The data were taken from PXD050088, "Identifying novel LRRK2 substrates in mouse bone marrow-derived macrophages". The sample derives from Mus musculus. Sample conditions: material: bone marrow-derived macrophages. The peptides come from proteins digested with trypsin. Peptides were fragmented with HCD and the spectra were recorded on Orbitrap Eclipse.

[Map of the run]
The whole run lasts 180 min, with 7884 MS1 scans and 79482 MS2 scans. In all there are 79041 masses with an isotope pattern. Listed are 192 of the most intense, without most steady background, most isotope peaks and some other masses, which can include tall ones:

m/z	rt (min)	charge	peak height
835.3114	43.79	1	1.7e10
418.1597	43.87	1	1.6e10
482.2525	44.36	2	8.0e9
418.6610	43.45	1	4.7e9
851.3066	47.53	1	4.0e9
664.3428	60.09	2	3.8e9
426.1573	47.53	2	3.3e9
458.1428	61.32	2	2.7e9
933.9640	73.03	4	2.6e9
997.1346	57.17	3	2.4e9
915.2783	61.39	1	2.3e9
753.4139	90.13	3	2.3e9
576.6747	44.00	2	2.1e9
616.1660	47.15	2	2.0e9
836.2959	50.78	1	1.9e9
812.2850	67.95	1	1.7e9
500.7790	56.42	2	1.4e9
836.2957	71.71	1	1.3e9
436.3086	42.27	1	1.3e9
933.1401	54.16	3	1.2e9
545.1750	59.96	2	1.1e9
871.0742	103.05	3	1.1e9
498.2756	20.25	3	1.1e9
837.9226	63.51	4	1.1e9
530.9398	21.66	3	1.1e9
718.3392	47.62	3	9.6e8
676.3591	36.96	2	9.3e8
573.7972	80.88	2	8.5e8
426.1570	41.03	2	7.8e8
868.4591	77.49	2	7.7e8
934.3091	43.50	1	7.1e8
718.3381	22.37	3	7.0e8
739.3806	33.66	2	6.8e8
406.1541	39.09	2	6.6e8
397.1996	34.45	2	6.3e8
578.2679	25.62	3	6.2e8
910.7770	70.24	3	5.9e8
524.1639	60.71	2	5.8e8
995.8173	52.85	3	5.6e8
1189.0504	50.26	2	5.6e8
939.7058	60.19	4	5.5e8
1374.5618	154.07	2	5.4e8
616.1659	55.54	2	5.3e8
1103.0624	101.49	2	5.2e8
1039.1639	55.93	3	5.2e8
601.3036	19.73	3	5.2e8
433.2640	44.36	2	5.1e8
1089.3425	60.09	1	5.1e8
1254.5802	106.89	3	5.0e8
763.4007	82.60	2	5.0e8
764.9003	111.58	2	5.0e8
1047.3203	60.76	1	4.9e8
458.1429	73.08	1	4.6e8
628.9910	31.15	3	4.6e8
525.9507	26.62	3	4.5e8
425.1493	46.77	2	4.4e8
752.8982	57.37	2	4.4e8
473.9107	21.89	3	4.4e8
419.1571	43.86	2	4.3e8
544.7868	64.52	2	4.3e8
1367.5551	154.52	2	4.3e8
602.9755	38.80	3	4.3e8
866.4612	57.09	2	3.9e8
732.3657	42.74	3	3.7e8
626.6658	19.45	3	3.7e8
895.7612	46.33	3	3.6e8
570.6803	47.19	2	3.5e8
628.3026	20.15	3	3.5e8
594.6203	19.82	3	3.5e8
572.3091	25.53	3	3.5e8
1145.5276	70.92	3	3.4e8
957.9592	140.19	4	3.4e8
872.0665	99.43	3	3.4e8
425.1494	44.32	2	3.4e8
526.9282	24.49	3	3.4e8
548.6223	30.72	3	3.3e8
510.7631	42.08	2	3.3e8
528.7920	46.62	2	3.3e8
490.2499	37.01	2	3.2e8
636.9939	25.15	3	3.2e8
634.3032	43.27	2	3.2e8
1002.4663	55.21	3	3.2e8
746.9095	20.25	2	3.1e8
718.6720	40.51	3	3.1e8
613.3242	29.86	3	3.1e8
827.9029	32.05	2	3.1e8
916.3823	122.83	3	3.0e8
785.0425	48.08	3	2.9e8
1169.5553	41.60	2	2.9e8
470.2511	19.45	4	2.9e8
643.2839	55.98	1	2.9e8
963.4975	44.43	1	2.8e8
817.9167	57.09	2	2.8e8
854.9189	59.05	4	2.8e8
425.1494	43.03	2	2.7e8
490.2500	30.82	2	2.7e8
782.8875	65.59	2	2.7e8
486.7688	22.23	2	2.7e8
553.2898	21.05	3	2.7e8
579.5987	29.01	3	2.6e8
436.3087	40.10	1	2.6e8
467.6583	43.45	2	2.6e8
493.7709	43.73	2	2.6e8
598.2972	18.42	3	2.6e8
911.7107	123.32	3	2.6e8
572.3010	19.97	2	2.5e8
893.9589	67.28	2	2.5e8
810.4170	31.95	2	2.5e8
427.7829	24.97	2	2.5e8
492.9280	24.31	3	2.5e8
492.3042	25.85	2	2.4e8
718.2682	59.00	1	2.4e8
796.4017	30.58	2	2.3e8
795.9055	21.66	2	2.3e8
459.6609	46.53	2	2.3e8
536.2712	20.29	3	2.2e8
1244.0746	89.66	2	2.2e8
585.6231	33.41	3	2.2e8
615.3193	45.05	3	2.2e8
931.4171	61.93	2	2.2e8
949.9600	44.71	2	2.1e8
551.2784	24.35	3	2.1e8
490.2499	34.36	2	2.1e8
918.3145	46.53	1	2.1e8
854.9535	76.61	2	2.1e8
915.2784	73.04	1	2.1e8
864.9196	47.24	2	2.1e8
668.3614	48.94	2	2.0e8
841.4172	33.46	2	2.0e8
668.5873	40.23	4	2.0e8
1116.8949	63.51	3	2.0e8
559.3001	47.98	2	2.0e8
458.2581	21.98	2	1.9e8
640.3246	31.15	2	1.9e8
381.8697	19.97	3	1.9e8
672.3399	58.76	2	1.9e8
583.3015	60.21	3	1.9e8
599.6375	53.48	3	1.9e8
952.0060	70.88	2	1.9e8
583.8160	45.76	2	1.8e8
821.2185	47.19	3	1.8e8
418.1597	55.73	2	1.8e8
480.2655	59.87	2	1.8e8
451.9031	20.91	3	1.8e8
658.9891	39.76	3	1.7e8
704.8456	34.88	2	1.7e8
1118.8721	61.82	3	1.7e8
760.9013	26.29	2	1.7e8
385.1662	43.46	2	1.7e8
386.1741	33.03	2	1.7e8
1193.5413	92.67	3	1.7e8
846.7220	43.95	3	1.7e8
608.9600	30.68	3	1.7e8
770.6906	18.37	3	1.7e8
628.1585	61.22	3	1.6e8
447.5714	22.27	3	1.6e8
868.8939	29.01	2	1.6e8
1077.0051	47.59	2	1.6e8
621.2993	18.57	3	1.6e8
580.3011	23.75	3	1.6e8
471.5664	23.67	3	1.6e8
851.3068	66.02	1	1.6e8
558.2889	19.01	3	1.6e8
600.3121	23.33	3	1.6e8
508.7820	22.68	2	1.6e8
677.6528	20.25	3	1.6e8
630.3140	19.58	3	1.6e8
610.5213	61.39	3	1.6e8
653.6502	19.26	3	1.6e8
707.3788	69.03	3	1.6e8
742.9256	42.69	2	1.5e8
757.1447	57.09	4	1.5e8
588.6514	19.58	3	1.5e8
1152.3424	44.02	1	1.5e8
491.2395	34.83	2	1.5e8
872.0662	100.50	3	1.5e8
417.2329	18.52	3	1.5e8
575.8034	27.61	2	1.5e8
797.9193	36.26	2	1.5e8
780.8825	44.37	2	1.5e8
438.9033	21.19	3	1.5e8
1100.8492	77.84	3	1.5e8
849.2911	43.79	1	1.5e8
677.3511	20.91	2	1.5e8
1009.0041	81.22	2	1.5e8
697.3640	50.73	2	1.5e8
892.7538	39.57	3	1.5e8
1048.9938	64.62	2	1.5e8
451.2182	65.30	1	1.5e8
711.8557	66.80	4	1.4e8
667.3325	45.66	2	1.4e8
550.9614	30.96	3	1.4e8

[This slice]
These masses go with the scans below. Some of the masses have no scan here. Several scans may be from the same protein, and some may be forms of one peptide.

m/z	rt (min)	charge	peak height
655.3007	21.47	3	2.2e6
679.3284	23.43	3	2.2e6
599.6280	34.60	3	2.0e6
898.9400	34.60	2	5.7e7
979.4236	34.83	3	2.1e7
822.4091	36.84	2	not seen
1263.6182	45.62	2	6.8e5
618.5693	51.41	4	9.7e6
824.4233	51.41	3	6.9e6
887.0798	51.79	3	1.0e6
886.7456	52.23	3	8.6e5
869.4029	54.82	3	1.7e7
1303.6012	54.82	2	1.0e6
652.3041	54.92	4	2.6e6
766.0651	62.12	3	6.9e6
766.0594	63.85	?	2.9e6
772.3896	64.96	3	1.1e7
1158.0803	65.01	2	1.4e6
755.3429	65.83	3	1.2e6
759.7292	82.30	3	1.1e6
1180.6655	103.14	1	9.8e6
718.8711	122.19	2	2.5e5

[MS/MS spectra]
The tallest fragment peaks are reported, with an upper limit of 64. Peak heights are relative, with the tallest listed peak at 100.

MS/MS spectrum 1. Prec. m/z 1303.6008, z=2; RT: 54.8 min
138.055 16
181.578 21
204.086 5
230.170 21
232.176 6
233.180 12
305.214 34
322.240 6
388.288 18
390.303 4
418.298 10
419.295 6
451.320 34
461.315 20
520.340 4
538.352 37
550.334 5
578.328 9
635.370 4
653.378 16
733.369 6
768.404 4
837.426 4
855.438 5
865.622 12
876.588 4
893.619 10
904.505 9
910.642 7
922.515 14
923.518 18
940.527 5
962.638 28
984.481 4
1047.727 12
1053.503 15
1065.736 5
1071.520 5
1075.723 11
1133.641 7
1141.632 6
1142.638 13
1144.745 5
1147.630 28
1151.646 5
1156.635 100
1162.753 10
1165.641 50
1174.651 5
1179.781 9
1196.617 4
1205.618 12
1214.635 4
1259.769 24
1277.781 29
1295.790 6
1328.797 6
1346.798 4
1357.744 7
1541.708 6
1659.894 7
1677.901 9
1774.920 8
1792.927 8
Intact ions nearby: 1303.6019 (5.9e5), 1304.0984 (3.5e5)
Explained peaks: [(538.352, "y2"), (305.214, "intact tag"), (451.320, "y1"), (962.638, "b3-H3PO4"), (461.315, "b1"), (653.378, "y3"), (1053.503, "y7-H3PO4"), (865.622, "a2"), (1075.723, "b4-H3PO4"), (893.619, "b2"), (1357.744, "b6-H3PO4"), (855.438, "y5"), (768.404, "y4"), (635.370, "y3-H2O"), (520.340, "y2-H2O"), (837.426, "y5-H2O"), (984.481, "y6"), (876.588, "b2-NH3")]
Candidate sequences:
1) [TMTpro]-RK[TMTpro]S[Phospho]LS[Phospho]DS[Phospho]ESDDSK[TMTpro] - good
From: Chromobox protein homolog 3 (Cbx3, P23198)

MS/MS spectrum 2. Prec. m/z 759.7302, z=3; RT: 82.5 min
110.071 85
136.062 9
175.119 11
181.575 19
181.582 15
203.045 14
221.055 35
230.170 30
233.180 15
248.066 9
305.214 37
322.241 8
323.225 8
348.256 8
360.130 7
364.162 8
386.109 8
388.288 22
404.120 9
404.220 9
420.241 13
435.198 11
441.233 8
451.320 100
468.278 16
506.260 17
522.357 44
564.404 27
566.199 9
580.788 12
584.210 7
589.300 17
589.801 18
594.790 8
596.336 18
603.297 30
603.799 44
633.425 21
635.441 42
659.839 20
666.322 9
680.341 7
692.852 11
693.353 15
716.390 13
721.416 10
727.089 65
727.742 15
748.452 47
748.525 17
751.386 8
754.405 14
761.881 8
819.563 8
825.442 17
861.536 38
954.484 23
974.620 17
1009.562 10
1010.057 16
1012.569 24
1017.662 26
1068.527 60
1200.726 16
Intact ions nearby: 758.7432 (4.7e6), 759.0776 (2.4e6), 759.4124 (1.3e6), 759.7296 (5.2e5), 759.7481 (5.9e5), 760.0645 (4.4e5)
Explained peaks: [(451.320, "y1"), (110.071, "immonium H"), (1068.527, "b7"), (748.452, "y4-H3PO4"), (603.799, "b8^2 isotope"), (861.536, "y5-H3PO4"), (305.214, "intact tag"), (603.297, "b8^2"), (564.404, "y2"), (954.484, "b6"), (633.425, "y3-H3PO4"), (659.839, "b9^2"), (596.336, "b2"), (825.442, "b5"), (974.620, "y6-H3PO4"), (468.278, "b1"), (754.405, "b4")]
Candidate sequences:
1) [TMTpro]-YQGTAENHLIDS[Phospho]IK[TMTpro] - firm
From: Ras-related protein Rab-7b (Rab7b, Q8VEA8)

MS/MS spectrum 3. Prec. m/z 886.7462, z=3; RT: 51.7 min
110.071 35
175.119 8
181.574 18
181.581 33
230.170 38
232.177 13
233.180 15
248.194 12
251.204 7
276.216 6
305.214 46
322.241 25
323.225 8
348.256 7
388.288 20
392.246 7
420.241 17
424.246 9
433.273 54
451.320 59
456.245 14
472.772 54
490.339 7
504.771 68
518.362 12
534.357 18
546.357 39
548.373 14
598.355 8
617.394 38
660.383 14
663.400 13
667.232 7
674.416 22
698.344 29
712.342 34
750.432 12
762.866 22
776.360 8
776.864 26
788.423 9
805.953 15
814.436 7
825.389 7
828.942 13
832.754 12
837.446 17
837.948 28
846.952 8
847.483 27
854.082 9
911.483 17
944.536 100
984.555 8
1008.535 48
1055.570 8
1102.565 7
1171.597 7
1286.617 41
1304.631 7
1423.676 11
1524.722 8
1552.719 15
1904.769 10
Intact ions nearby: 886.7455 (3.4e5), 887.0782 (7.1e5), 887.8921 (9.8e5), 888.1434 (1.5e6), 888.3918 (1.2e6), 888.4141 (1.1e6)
Explained peaks: [(944.536, "y6-CH4SO"), (504.771, "y6^2"), (451.320, "y1"), (472.772, "y6-CH4SO^2"), (433.273, "b1"), (1008.535, "y6"), (305.214, "intact tag"), (1286.617, "b10-H3PO4"), (546.357, "b2"), (617.394, "b3"), (110.071, "immonium H"), (712.342, "b11-H3PO4^2"), (847.483, "y5-CH4SO"), (776.864, "b12-H3PO4^2"), (674.416, "b4"), (534.357, "y2-CH4SO"), (911.483, "y5"), (1552.719, "b12-H3PO4"), (456.245, "y5^2"), (663.400, "y3-CH4SO"), (750.432, "y4-CH4SO"), (518.362, "a2"), (1423.676, "b11-H3PO4"), (854.082, "p-H3PO4^3"), (424.246, "y5-CH4SO^2"), (598.355, "y2"), (825.389, "b13-H3PO4^2"), (1102.565, "b8"), (814.436, "y4"), (1171.597, "b9-H3PO4")]
Candidate sequences:
1) [TMTpro]-QIAGPDSES[Phospho]DHEPPSEM[Oxidation]K[TMTpro] - tentative
2) [TMTpro]-QIAGPDS[Phospho]ESDHEPPSEM[Oxidation]K[TMTpro] - tentative
From: Non-SMC condensin I complex, subunit G (Ncapg, E9PWG6)

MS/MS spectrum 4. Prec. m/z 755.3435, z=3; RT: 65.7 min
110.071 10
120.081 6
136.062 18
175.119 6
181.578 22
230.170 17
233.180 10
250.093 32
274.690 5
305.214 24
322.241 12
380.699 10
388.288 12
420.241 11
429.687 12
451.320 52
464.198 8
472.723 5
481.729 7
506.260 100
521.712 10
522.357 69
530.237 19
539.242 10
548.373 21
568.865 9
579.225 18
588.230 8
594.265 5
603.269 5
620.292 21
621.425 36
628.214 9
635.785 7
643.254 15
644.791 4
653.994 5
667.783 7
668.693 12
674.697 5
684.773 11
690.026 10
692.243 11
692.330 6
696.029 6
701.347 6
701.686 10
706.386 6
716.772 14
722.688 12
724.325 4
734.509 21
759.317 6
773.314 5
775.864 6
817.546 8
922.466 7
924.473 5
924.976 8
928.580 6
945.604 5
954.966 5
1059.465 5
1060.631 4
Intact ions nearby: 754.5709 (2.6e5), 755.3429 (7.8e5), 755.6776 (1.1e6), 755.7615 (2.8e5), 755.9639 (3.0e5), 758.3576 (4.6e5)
Explained peaks: [(522.357, "y2"), (451.320, "y1"), (621.425, "y3"), (305.214, "intact tag"), (734.509, "y4"), (579.225, "b7-H3PO4^2"), (643.254, "b8-H3PO4^2"), (716.772, "b9-H3PO4^2"), (722.688, "p-H3PO4^3"), (429.687, "b4^2"), (692.243, "b8^2"), (420.241, "b1"), (521.712, "b6-H3PO4^2"), (380.699, "b4-H3PO4^2"), (628.214, "b7^2"), (464.198, "b5-H3PO4^2"), (817.546, "y5-CH4SO"), (945.604, "y6-CH4SO"), (773.314, "b10-H3PO4^2"), (1060.631, "y7-CH4SO")]
Candidate sequences:
1) [TMTpro]-DRS[Phospho]DS[Phospho]DDQM[Oxidation]LVAK[TMTpro] - firm
From: G patch domain-containing protein 2 (Gpatch2, Q7TQC7)

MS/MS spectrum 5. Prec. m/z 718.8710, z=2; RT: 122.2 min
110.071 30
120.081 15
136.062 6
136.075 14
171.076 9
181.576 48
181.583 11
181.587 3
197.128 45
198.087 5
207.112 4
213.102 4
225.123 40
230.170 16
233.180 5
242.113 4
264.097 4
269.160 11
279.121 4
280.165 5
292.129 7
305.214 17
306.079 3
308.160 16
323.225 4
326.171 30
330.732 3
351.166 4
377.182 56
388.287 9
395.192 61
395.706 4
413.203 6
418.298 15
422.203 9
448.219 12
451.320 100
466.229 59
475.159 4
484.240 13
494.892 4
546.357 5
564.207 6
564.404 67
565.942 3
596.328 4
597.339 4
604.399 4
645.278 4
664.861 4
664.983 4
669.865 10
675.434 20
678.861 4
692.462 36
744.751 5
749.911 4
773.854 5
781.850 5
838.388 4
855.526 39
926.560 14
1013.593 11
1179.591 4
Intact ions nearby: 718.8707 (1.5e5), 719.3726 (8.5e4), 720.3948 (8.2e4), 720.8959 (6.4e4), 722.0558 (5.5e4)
Explained peaks: [(451.320, "y1"), (564.404, "y2"), (225.123, "b2-H3PO4"), (855.526, "y4"), (692.462, "y3"), (326.171, "b3-H3PO4"), (675.434, "y3-NH3"), (305.214, "intact tag"), (136.075, "immonium Y"), (926.560, "y5"), (484.240, "b5-H3PO4"), (1013.593, "y6"), (292.129, "internal-YQ"), (413.203, "b4-H3PO4"), (564.207, "b5-H2O")]
Candidate sequences:
1) [Acetyl]-S[Phospho]LTSAYQLK[TMTpro] - fair
2) [Acetyl]-SLT[Phospho]SAYQLK[TMTpro] - speculative
From: Nck-associated protein 1-like (Nckap1l, Q8K1X4)

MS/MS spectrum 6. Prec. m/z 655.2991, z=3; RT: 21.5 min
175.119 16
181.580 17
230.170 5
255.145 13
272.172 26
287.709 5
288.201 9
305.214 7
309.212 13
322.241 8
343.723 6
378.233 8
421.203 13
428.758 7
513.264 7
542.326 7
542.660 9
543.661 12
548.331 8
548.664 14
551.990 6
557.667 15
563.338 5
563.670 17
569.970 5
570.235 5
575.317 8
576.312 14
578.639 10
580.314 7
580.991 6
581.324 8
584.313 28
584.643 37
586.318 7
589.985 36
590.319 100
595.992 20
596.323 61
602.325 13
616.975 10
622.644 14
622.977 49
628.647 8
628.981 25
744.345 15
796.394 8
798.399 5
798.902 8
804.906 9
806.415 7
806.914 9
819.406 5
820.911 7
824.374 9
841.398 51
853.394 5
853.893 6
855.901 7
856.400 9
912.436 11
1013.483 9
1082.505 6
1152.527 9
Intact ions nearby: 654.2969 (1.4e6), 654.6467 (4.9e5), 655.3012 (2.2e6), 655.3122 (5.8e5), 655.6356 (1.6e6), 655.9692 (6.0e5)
Explained peaks: [(841.398, "y7"), (272.172, "y2"), (175.119, "y1"), (744.345, "y6"), (622.644, "p-H3PO4^3"), (255.145, "y2-NH3"), (309.212, "b2^2"), (421.203, "y7^2"), (912.436, "y8"), (824.374, "y7-NH3"), (1013.483, "y9"), (305.214, "intact tag"), (513.264, "b6-H3PO4^2"), (343.723, "b3-H3PO4^2"), (1082.505, "y10-H3PO4"), (570.235, "internal-PPTC[Carbamidomethyl]N")]
Candidate sequences:
1) [TMTpro]-RRS[Phospho]S[Phospho]TAPPTC[Carbamidomethyl]NPR - good
2) [TMTpro]-RRS[Phospho]ST[Phospho]APPTC[Carbamidomethyl]NPR - speculative
From: Diacylglycerol kinase (Dgkz, A2AHK0)

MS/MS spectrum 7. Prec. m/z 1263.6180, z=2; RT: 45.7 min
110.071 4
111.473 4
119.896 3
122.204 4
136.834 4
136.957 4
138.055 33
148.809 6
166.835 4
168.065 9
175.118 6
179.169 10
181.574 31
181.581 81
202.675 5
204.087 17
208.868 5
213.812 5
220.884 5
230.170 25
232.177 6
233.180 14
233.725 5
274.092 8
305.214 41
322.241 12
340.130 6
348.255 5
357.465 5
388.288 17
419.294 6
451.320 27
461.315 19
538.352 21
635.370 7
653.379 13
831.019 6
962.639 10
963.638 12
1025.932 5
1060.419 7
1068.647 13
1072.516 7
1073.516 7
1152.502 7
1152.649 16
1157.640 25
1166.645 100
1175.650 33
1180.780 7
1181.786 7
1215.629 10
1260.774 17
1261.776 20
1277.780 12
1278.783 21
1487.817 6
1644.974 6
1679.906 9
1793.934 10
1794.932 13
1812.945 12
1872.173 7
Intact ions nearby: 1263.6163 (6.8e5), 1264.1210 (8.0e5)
Explained peaks: [(305.214, "intact tag"), (451.320, "y1"), (538.352, "y2"), (461.315, "b1"), (653.379, "y3"), (1277.780, "b6-H2O"), (962.639, "b3-H2O"), (635.370, "y3-H2O")]
Candidate sequences:
1) [TMTpro]-RK[TMTpro]SLSDS[Phospho]ES[Phospho]DDSK[TMTpro] - speculative
2) [TMTpro]-RK[TMTpro]S[Phospho]LSDS[Phospho]ESDDSK[TMTpro] - speculative
3) [TMTpro]-RK[TMTpro]S[Phospho]LSDSES[Phospho]DDSK[TMTpro] - speculative
4) [TMTpro]-RK[TMTpro]SLS[Phospho]DS[Phospho]ESDDSK[TMTpro] - speculative
From: Chromobox protein homolog 3 (Cbx3, P23198), if the peptide is right

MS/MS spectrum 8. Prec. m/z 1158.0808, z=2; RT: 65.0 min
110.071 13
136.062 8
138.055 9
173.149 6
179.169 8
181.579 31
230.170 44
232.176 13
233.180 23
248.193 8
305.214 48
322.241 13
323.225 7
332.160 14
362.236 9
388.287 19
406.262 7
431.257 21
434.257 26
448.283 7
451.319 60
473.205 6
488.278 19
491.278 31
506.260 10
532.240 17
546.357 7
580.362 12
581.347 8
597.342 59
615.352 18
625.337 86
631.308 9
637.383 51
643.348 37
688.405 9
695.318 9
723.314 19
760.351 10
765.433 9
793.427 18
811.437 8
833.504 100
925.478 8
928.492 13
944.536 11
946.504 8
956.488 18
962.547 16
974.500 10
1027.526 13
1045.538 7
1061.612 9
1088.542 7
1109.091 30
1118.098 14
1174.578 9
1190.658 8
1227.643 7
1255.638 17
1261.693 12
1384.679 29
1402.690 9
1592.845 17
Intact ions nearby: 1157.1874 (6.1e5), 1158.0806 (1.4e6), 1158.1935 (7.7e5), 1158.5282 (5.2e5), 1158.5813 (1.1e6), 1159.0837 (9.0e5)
Explained peaks: [(833.504, "y5"), (625.337, "b4-H3PO4"), (451.319, "y1"), (637.383, "y3"), (305.214, "intact tag"), (1109.091, "p-H3PO4^2"), (1384.679, "b11-H3PO4"), (431.257, "b2-H3PO4"), (723.314, "b4"), (488.278, "b3-H3PO4"), (793.427, "b6-H3PO4"), (956.488, "b7-H3PO4"), (1255.638, "b10-H3PO4"), (532.240, "internal-PAYAE"), (1592.845, "y12"), (962.547, "y6"), (332.160, "internal-PAY"), (110.071, "immonium H"), (1027.526, "b8-H3PO4"), (580.362, "y2"), (1261.693, "y9"), (944.536, "y6-H2O"), (362.236, "b1"), (631.308, "internal-PAYAEV"), (695.318, "a4"), (1061.612, "y7"), (1190.658, "y8")]
Candidate sequences:
1) [TMTpro]-GS[Phospho]GHPAYAEVEPVGEK[TMTpro] - firm
From: Plexin domain-containing protein 2 (Plxdc2, Q9DC11)

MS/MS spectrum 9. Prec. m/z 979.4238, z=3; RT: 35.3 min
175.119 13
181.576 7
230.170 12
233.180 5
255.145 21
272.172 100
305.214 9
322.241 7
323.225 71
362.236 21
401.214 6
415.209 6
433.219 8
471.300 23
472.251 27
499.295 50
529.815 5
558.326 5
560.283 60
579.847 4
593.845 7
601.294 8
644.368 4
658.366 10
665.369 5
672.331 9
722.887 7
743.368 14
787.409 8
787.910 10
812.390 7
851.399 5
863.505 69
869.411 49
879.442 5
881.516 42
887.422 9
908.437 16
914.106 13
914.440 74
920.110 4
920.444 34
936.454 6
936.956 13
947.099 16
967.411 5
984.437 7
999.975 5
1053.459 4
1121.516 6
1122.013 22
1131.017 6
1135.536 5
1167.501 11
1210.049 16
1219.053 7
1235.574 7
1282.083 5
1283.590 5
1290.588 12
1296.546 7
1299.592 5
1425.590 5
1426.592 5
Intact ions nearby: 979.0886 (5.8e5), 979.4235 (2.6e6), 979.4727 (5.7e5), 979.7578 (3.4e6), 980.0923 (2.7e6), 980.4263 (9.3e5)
Explained peaks: none
Candidate sequences: no confident match

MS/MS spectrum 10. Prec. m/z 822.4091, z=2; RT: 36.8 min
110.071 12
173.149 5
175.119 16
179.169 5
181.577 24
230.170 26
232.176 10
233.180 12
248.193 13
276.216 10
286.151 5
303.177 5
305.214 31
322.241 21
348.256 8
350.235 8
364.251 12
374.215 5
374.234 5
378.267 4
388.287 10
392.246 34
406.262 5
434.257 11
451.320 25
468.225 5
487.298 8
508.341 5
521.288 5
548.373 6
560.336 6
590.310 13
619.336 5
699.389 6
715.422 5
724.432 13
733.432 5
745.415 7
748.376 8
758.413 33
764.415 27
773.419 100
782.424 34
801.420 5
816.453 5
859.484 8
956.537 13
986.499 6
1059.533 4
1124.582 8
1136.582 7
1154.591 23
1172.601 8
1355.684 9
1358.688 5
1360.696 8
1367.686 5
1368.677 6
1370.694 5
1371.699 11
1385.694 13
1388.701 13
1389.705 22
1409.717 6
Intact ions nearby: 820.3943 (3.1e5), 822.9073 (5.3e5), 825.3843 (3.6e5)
Explained peaks: [(773.419, "p-H3PO4^2"), (392.246, "b1"), (305.214, "intact tag"), (1154.591, "y12-H3PO4"), (175.119, "y1"), (364.251, "a1"), (487.298, "y4"), (745.415, "b5"), (560.336, "b3"), (986.499, "y10-H3PO4"), (801.420, "y8-H3PO4"), (303.177, "y2"), (286.151, "y2-NH3"), (816.453, "b6"), (374.215, "y3"), (1059.533, "b9-H3PO4")]
Candidate sequences:
1) [TMTpro]-SPAGQASS[Phospho]SLAQR - speculative
2) [TMTpro]-SPAGQASSS[Phospho]LAQR - speculative
3) [TMTpro]-SPAGQAS[Phospho]SSLAQR - speculative
From: Diacylglycerol kinase (Dgkz, A2AHK0)

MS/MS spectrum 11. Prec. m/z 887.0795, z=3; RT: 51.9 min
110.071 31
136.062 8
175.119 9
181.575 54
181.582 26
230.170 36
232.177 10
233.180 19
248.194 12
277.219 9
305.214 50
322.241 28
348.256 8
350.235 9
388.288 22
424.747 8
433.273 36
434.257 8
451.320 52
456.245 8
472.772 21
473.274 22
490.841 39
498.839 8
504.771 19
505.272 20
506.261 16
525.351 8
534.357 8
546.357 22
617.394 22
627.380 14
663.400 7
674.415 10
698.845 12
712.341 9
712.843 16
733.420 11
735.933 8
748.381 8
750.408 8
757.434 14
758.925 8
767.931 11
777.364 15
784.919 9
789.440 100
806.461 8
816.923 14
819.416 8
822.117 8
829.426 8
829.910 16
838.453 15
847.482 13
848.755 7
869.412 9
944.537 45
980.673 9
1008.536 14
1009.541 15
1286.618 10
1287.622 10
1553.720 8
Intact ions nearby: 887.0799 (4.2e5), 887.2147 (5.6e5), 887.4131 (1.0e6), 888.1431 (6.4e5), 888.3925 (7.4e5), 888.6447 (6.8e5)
Explained peaks: [(451.320, "y1"), (305.214, "intact tag"), (944.537, "y6-CH4SO"), (433.273, "b1"), (110.071, "immonium H"), (473.274, "y6-CH4SO^2 isotope"), (546.357, "b2"), (617.394, "b3"), (472.772, "y6-CH4SO^2"), (505.272, "y6^2 isotope"), (504.771, "y6^2"), (712.843, "b11-H3PO4^2 isotope"), (1009.541, "y6 isotope"), (1008.536, "y6"), (847.482, "y5-CH4SO"), (674.415, "b4"), (1287.622, "b10-H3PO4 isotope"), (1286.618, "b10-H3PO4"), (712.341, "b11-H3PO4^2"), (534.357, "y2-CH4SO"), (456.245, "y5^2"), (663.400, "y3-CH4SO")]
Candidate sequences:
1) [TMTpro]-QIAGPDS[Phospho]ESDHEPPSEM[Oxidation]K[TMTpro] with an M+1 precursor - fair
2) [TMTpro]-QIAGPDSES[Phospho]DHEPPSEM[Oxidation]K[TMTpro] with an M+1 precursor - speculative
From: Non-SMC condensin I complex, subunit G (Ncapg, E9PWG6)

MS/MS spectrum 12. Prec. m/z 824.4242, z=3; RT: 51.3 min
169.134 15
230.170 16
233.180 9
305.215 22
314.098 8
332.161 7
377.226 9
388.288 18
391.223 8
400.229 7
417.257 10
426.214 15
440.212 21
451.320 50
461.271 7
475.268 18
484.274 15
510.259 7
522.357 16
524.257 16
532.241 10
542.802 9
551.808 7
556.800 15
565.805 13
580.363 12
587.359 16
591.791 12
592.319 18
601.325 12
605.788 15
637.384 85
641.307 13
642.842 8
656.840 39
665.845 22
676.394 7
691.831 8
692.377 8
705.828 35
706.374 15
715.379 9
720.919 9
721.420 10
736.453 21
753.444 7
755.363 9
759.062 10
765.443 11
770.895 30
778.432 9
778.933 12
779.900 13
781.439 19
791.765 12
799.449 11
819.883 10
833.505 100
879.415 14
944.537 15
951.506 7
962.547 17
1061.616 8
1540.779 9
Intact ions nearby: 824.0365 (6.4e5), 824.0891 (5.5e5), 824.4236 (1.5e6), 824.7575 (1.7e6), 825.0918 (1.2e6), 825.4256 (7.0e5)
Compared with scan 8, the neutral mass is about 156.10 Da heavier. The peaks in common include scan 8's y1, y2, y3, y5, y6 and y7. Shifted by that mass: that scan's b4 to 879.415 (b5 here).
Explained peaks: [(833.505, "y5"), (637.384, "y3"), (451.320, "y1"), (656.840, "b10-H3PO4^2"), (705.828, "b10^2"), (770.895, "b12-H3PO4^2"), (305.215, "intact tag"), (440.212, "b5^2"), (736.453, "y4"), (781.439, "b5-H3PO4"), (475.268, "b7-H3PO4^2"), (592.319, "b9-H3PO4^2"), (962.547, "y6"), (524.257, "b7^2"), (587.359, "b3-H3PO4"), (706.374, "b11-H3PO4^2"), (605.788, "b8^2"), (944.537, "y6-H2O"), (556.800, "b8-H3PO4^2"), (879.415, "b5"), (641.307, "b9^2"), (580.363, "y2"), (791.765, "p-H3PO4^3"), (417.257, "y5^2"), (819.883, "b12^2"), (532.241, "internal-PAYAE"), (755.363, "b11^2"), (1540.779, "b12-H3PO4"), (1061.616, "y7"), (391.223, "b5-H3PO4^2"), (332.161, "internal-PAY")]
Candidate sequences:
1) [TMTpro]-RGS[Phospho]GHPAYAEVEPVGEK[TMTpro] - firm
From: Plexin domain-containing protein 2 (Plxdc2, Q9DC11)

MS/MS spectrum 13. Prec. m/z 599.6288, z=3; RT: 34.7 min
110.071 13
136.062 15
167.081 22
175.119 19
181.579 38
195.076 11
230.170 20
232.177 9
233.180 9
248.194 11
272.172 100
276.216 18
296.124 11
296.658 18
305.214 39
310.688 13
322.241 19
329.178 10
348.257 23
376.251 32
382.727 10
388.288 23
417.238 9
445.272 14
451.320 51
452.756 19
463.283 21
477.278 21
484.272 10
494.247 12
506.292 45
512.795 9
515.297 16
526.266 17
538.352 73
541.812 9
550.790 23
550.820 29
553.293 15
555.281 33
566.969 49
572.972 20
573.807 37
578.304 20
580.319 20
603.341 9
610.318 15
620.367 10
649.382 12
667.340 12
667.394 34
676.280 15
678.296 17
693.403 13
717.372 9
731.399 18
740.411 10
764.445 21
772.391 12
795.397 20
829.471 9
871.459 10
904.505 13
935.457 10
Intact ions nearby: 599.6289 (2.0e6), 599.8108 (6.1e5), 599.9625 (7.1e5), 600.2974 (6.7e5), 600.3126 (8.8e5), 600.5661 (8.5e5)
Explained peaks: [(538.352, "y2"), (451.320, "y1"), (566.969, "p-H3PO4^3"), (305.214, "intact tag"), (667.394, "y3"), (376.251, "b1"), (348.257, "a1"), (764.445, "y4"), (463.283, "b2"), (795.397, "b5"), (452.756, "y6-H3PO4^2"), (731.399, "b5-CH4SO"), (610.318, "b3"), (445.272, "b2-H2O"), (904.505, "y6-H3PO4"), (649.382, "y3-H2O"), (667.340, "b4"), (935.457, "b7-H3PO4"), (382.727, "y4^2"), (417.238, "y5-H3PO4^2"), (603.341, "b4-CH4SO")]
Candidate sequences:
1) [TMTpro]-ASM[Oxidation]GQAS[Phospho]PESK[TMTpro] - firm
From: Plexin domain-containing protein 2 (Plxdc2, Q9DC11)

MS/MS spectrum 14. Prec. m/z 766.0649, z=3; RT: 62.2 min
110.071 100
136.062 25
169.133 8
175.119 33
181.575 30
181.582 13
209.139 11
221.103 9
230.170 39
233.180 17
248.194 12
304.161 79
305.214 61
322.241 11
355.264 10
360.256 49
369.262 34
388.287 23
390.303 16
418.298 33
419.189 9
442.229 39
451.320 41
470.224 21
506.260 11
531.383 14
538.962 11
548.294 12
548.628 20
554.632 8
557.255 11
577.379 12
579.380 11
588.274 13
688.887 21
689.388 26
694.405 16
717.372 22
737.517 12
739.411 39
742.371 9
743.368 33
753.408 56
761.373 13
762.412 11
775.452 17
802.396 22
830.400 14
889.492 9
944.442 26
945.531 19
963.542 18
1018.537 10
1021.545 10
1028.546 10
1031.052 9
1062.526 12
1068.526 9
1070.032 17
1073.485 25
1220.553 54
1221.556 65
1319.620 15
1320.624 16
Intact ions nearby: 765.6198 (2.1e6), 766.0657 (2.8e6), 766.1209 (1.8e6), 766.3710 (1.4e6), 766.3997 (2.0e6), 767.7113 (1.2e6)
Explained peaks: [(305.214, "intact tag"), (451.320, "y1"), (418.298, "b1"), (775.452, "b4"), (390.303, "a1"), (531.383, "b2"), (761.373, "y10^2"), (579.380, "y3"), (1018.537, "b6"), (889.492, "b5")]
Candidate sequences:
1) [TMTpro]-LIEDNEY[Phospho]TARQGAK[TMTpro] - fair
2) [TMTpro]-LIEDNEYT[Phospho]ARQGAK[TMTpro] - speculative
From: Proto-oncogene tyrosine-protein kinase Src (Src, P05480) (or a close relative)

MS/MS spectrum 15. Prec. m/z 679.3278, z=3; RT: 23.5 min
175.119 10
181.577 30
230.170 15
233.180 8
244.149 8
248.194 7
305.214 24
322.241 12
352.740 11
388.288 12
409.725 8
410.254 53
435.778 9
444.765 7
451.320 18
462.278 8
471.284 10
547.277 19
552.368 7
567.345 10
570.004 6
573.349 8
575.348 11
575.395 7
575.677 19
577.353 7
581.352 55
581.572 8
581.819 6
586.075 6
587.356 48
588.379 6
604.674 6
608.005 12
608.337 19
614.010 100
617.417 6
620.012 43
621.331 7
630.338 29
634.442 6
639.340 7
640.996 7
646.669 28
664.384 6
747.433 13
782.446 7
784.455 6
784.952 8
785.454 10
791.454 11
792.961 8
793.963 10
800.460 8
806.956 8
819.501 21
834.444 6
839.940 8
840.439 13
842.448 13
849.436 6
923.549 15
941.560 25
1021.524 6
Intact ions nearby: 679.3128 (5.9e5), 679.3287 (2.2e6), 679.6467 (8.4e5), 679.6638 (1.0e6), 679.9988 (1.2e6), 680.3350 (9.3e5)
Explained peaks: none
Candidate sequences: unidentified

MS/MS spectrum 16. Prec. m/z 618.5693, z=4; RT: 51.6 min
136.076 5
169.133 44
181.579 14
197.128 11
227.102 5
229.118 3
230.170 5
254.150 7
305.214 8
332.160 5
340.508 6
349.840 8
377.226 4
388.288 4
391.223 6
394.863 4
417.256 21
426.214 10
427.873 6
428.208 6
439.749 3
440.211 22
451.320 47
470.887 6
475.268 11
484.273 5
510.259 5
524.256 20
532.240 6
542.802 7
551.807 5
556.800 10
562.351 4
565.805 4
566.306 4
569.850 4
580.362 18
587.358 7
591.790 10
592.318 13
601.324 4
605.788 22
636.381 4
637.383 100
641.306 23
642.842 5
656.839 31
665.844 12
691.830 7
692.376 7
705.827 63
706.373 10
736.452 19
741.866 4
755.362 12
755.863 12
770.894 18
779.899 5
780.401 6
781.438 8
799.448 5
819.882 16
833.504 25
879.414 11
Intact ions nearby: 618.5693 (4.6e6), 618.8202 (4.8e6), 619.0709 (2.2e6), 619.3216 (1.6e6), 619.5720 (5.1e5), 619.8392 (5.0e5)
The same neutral mass as scan 12, at another charge and at about the same time. The peaks in common include that scan's b11^2, b12^2, y1, y2, y3, y4, y5 and y5^2.
Explained peaks: [(637.383, "y3"), (705.827, "b10^2"), (451.320, "y1"), (169.133, "internal-PV-CO"), (656.839, "b10-H3PO4^2"), (833.504, "y5"), (641.306, "b9^2"), (440.211, "b5^2"), (605.788, "b8^2"), (417.256, "y5^2"), (524.256, "b7^2"), (736.452, "y4"), (770.894, "b12-H3PO4^2"), (580.362, "y2"), (819.882, "b12^2"), (592.318, "b9-H3PO4^2"), (755.863, "b11^2 isotope"), (755.362, "b11^2"), (197.128, "internal-PV"), (879.414, "b5"), (475.268, "b7-H3PO4^2"), (556.800, "b8-H3PO4^2"), (706.373, "b11-H3PO4^2"), (305.214, "intact tag"), (781.438, "b5-H3PO4"), (349.840, "b7^3"), (587.358, "b3-H3PO4"), (254.150, "internal-PVG"), (470.887, "b10^3"), (532.240, "internal-PAYAE"), (428.208, "b9^3 isotope"), (391.223, "b5-H3PO4^2"), (427.873, "b9^3"), (332.160, "internal-PAY"), (227.102, "internal-EP"), (136.076, "immonium Y"), (562.351, "y2-H2O"), (439.749, "b6-H3PO4^2"), (229.118, "internal-EV")]
Candidate sequences:
1) [TMTpro]-RGS[Phospho]GHPAYAEVEPVGEK[TMTpro] - firm
From: Plexin domain-containing protein 2 (Plxdc2, Q9DC11)

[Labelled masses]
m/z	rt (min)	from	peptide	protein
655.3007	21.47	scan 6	[TMTpro]-RRS[Phospho]S[Phospho]TAPPTC[Carbamidomethyl]NPR (site uncertain)	Dgkz
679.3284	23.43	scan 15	no label	-
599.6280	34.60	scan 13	[TMTpro]-ASM[Oxidation]GQAS[Phospho]PESK[TMTpro]	Plxdc2
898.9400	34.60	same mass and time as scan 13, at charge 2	[TMTpro]-ASM[Oxidation]GQAS[Phospho]PESK[TMTpro]	Plxdc2
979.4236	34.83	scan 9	no label	-
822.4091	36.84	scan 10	[TMTpro]-SPAGQASS[Phospho]SLAQR (site uncertain)	Dgkz
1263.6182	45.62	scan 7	[TMTpro]-RK[TMTpro]SLSDS[Phospho]ES[Phospho]DDSK[TMTpro] (only a guess)	Cbx3, if the peptide is right
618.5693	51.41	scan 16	[TMTpro]-RGS[Phospho]GHPAYAEVEPVGEK[TMTpro]	Plxdc2
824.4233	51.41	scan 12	[TMTpro]-RGS[Phospho]GHPAYAEVEPVGEK[TMTpro]	Plxdc2
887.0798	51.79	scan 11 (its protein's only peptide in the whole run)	[TMTpro]-QIAGPDS[Phospho]ESDHEPPSEM[Oxidation]K[TMTpro] with an M+1 precursor (site uncertain)	Ncapg (rests on one peptide)
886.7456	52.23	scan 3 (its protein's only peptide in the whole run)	[TMTpro]-QIAGPDSES[Phospho]DHEPPSEM[Oxidation]K[TMTpro] (site uncertain)	Ncapg (rests on one peptide)
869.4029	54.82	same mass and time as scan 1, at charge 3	[TMTpro]-RK[TMTpro]S[Phospho]LS[Phospho]DS[Phospho]ESDDSK[TMTpro]	Cbx3
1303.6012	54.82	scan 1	[TMTpro]-RK[TMTpro]S[Phospho]LS[Phospho]DS[Phospho]ESDDSK[TMTpro]	Cbx3
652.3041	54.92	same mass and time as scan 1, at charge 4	[TMTpro]-RK[TMTpro]S[Phospho]LS[Phospho]DS[Phospho]ESDDSK[TMTpro]	Cbx3
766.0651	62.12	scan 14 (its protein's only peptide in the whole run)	[TMTpro]-LIEDNEY[Phospho]TARQGAK[TMTpro] (site uncertain)	Src (or a close relative) (rests on one peptide)
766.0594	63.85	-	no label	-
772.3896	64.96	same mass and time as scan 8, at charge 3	[TMTpro]-GS[Phospho]GHPAYAEVEPVGEK[TMTpro]	Plxdc2
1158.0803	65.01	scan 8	[TMTpro]-GS[Phospho]GHPAYAEVEPVGEK[TMTpro]	Plxdc2
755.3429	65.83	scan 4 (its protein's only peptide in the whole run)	[TMTpro]-DRS[Phospho]DS[Phospho]DDQM[Oxidation]LVAK[TMTpro]	Gpatch2 (rests on one peptide)
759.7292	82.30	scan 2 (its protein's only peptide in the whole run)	[TMTpro]-YQGTAENHLIDS[Phospho]IK[TMTpro]	Rab7b (rests on one peptide)
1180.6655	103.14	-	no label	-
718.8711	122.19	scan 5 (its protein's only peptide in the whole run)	[Acetyl]-S[Phospho]LTSAYQLK[TMTpro] (site uncertain)	Nckap1l (rests on one peptide)

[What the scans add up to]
- Scans 6 and 10: 2 peptides of Diacylglycerol kinase (Dgkz, A2AHK0). These scans cover residues 37-49 and 73-85 of its 1123 residues.
- Scans 8, 12, 13 and 16: 3 peptides of Plexin domain-containing protein 2 (Plxdc2, Q9DC11). These scans cover residues 80-90 and 505-521 of its 530 residues.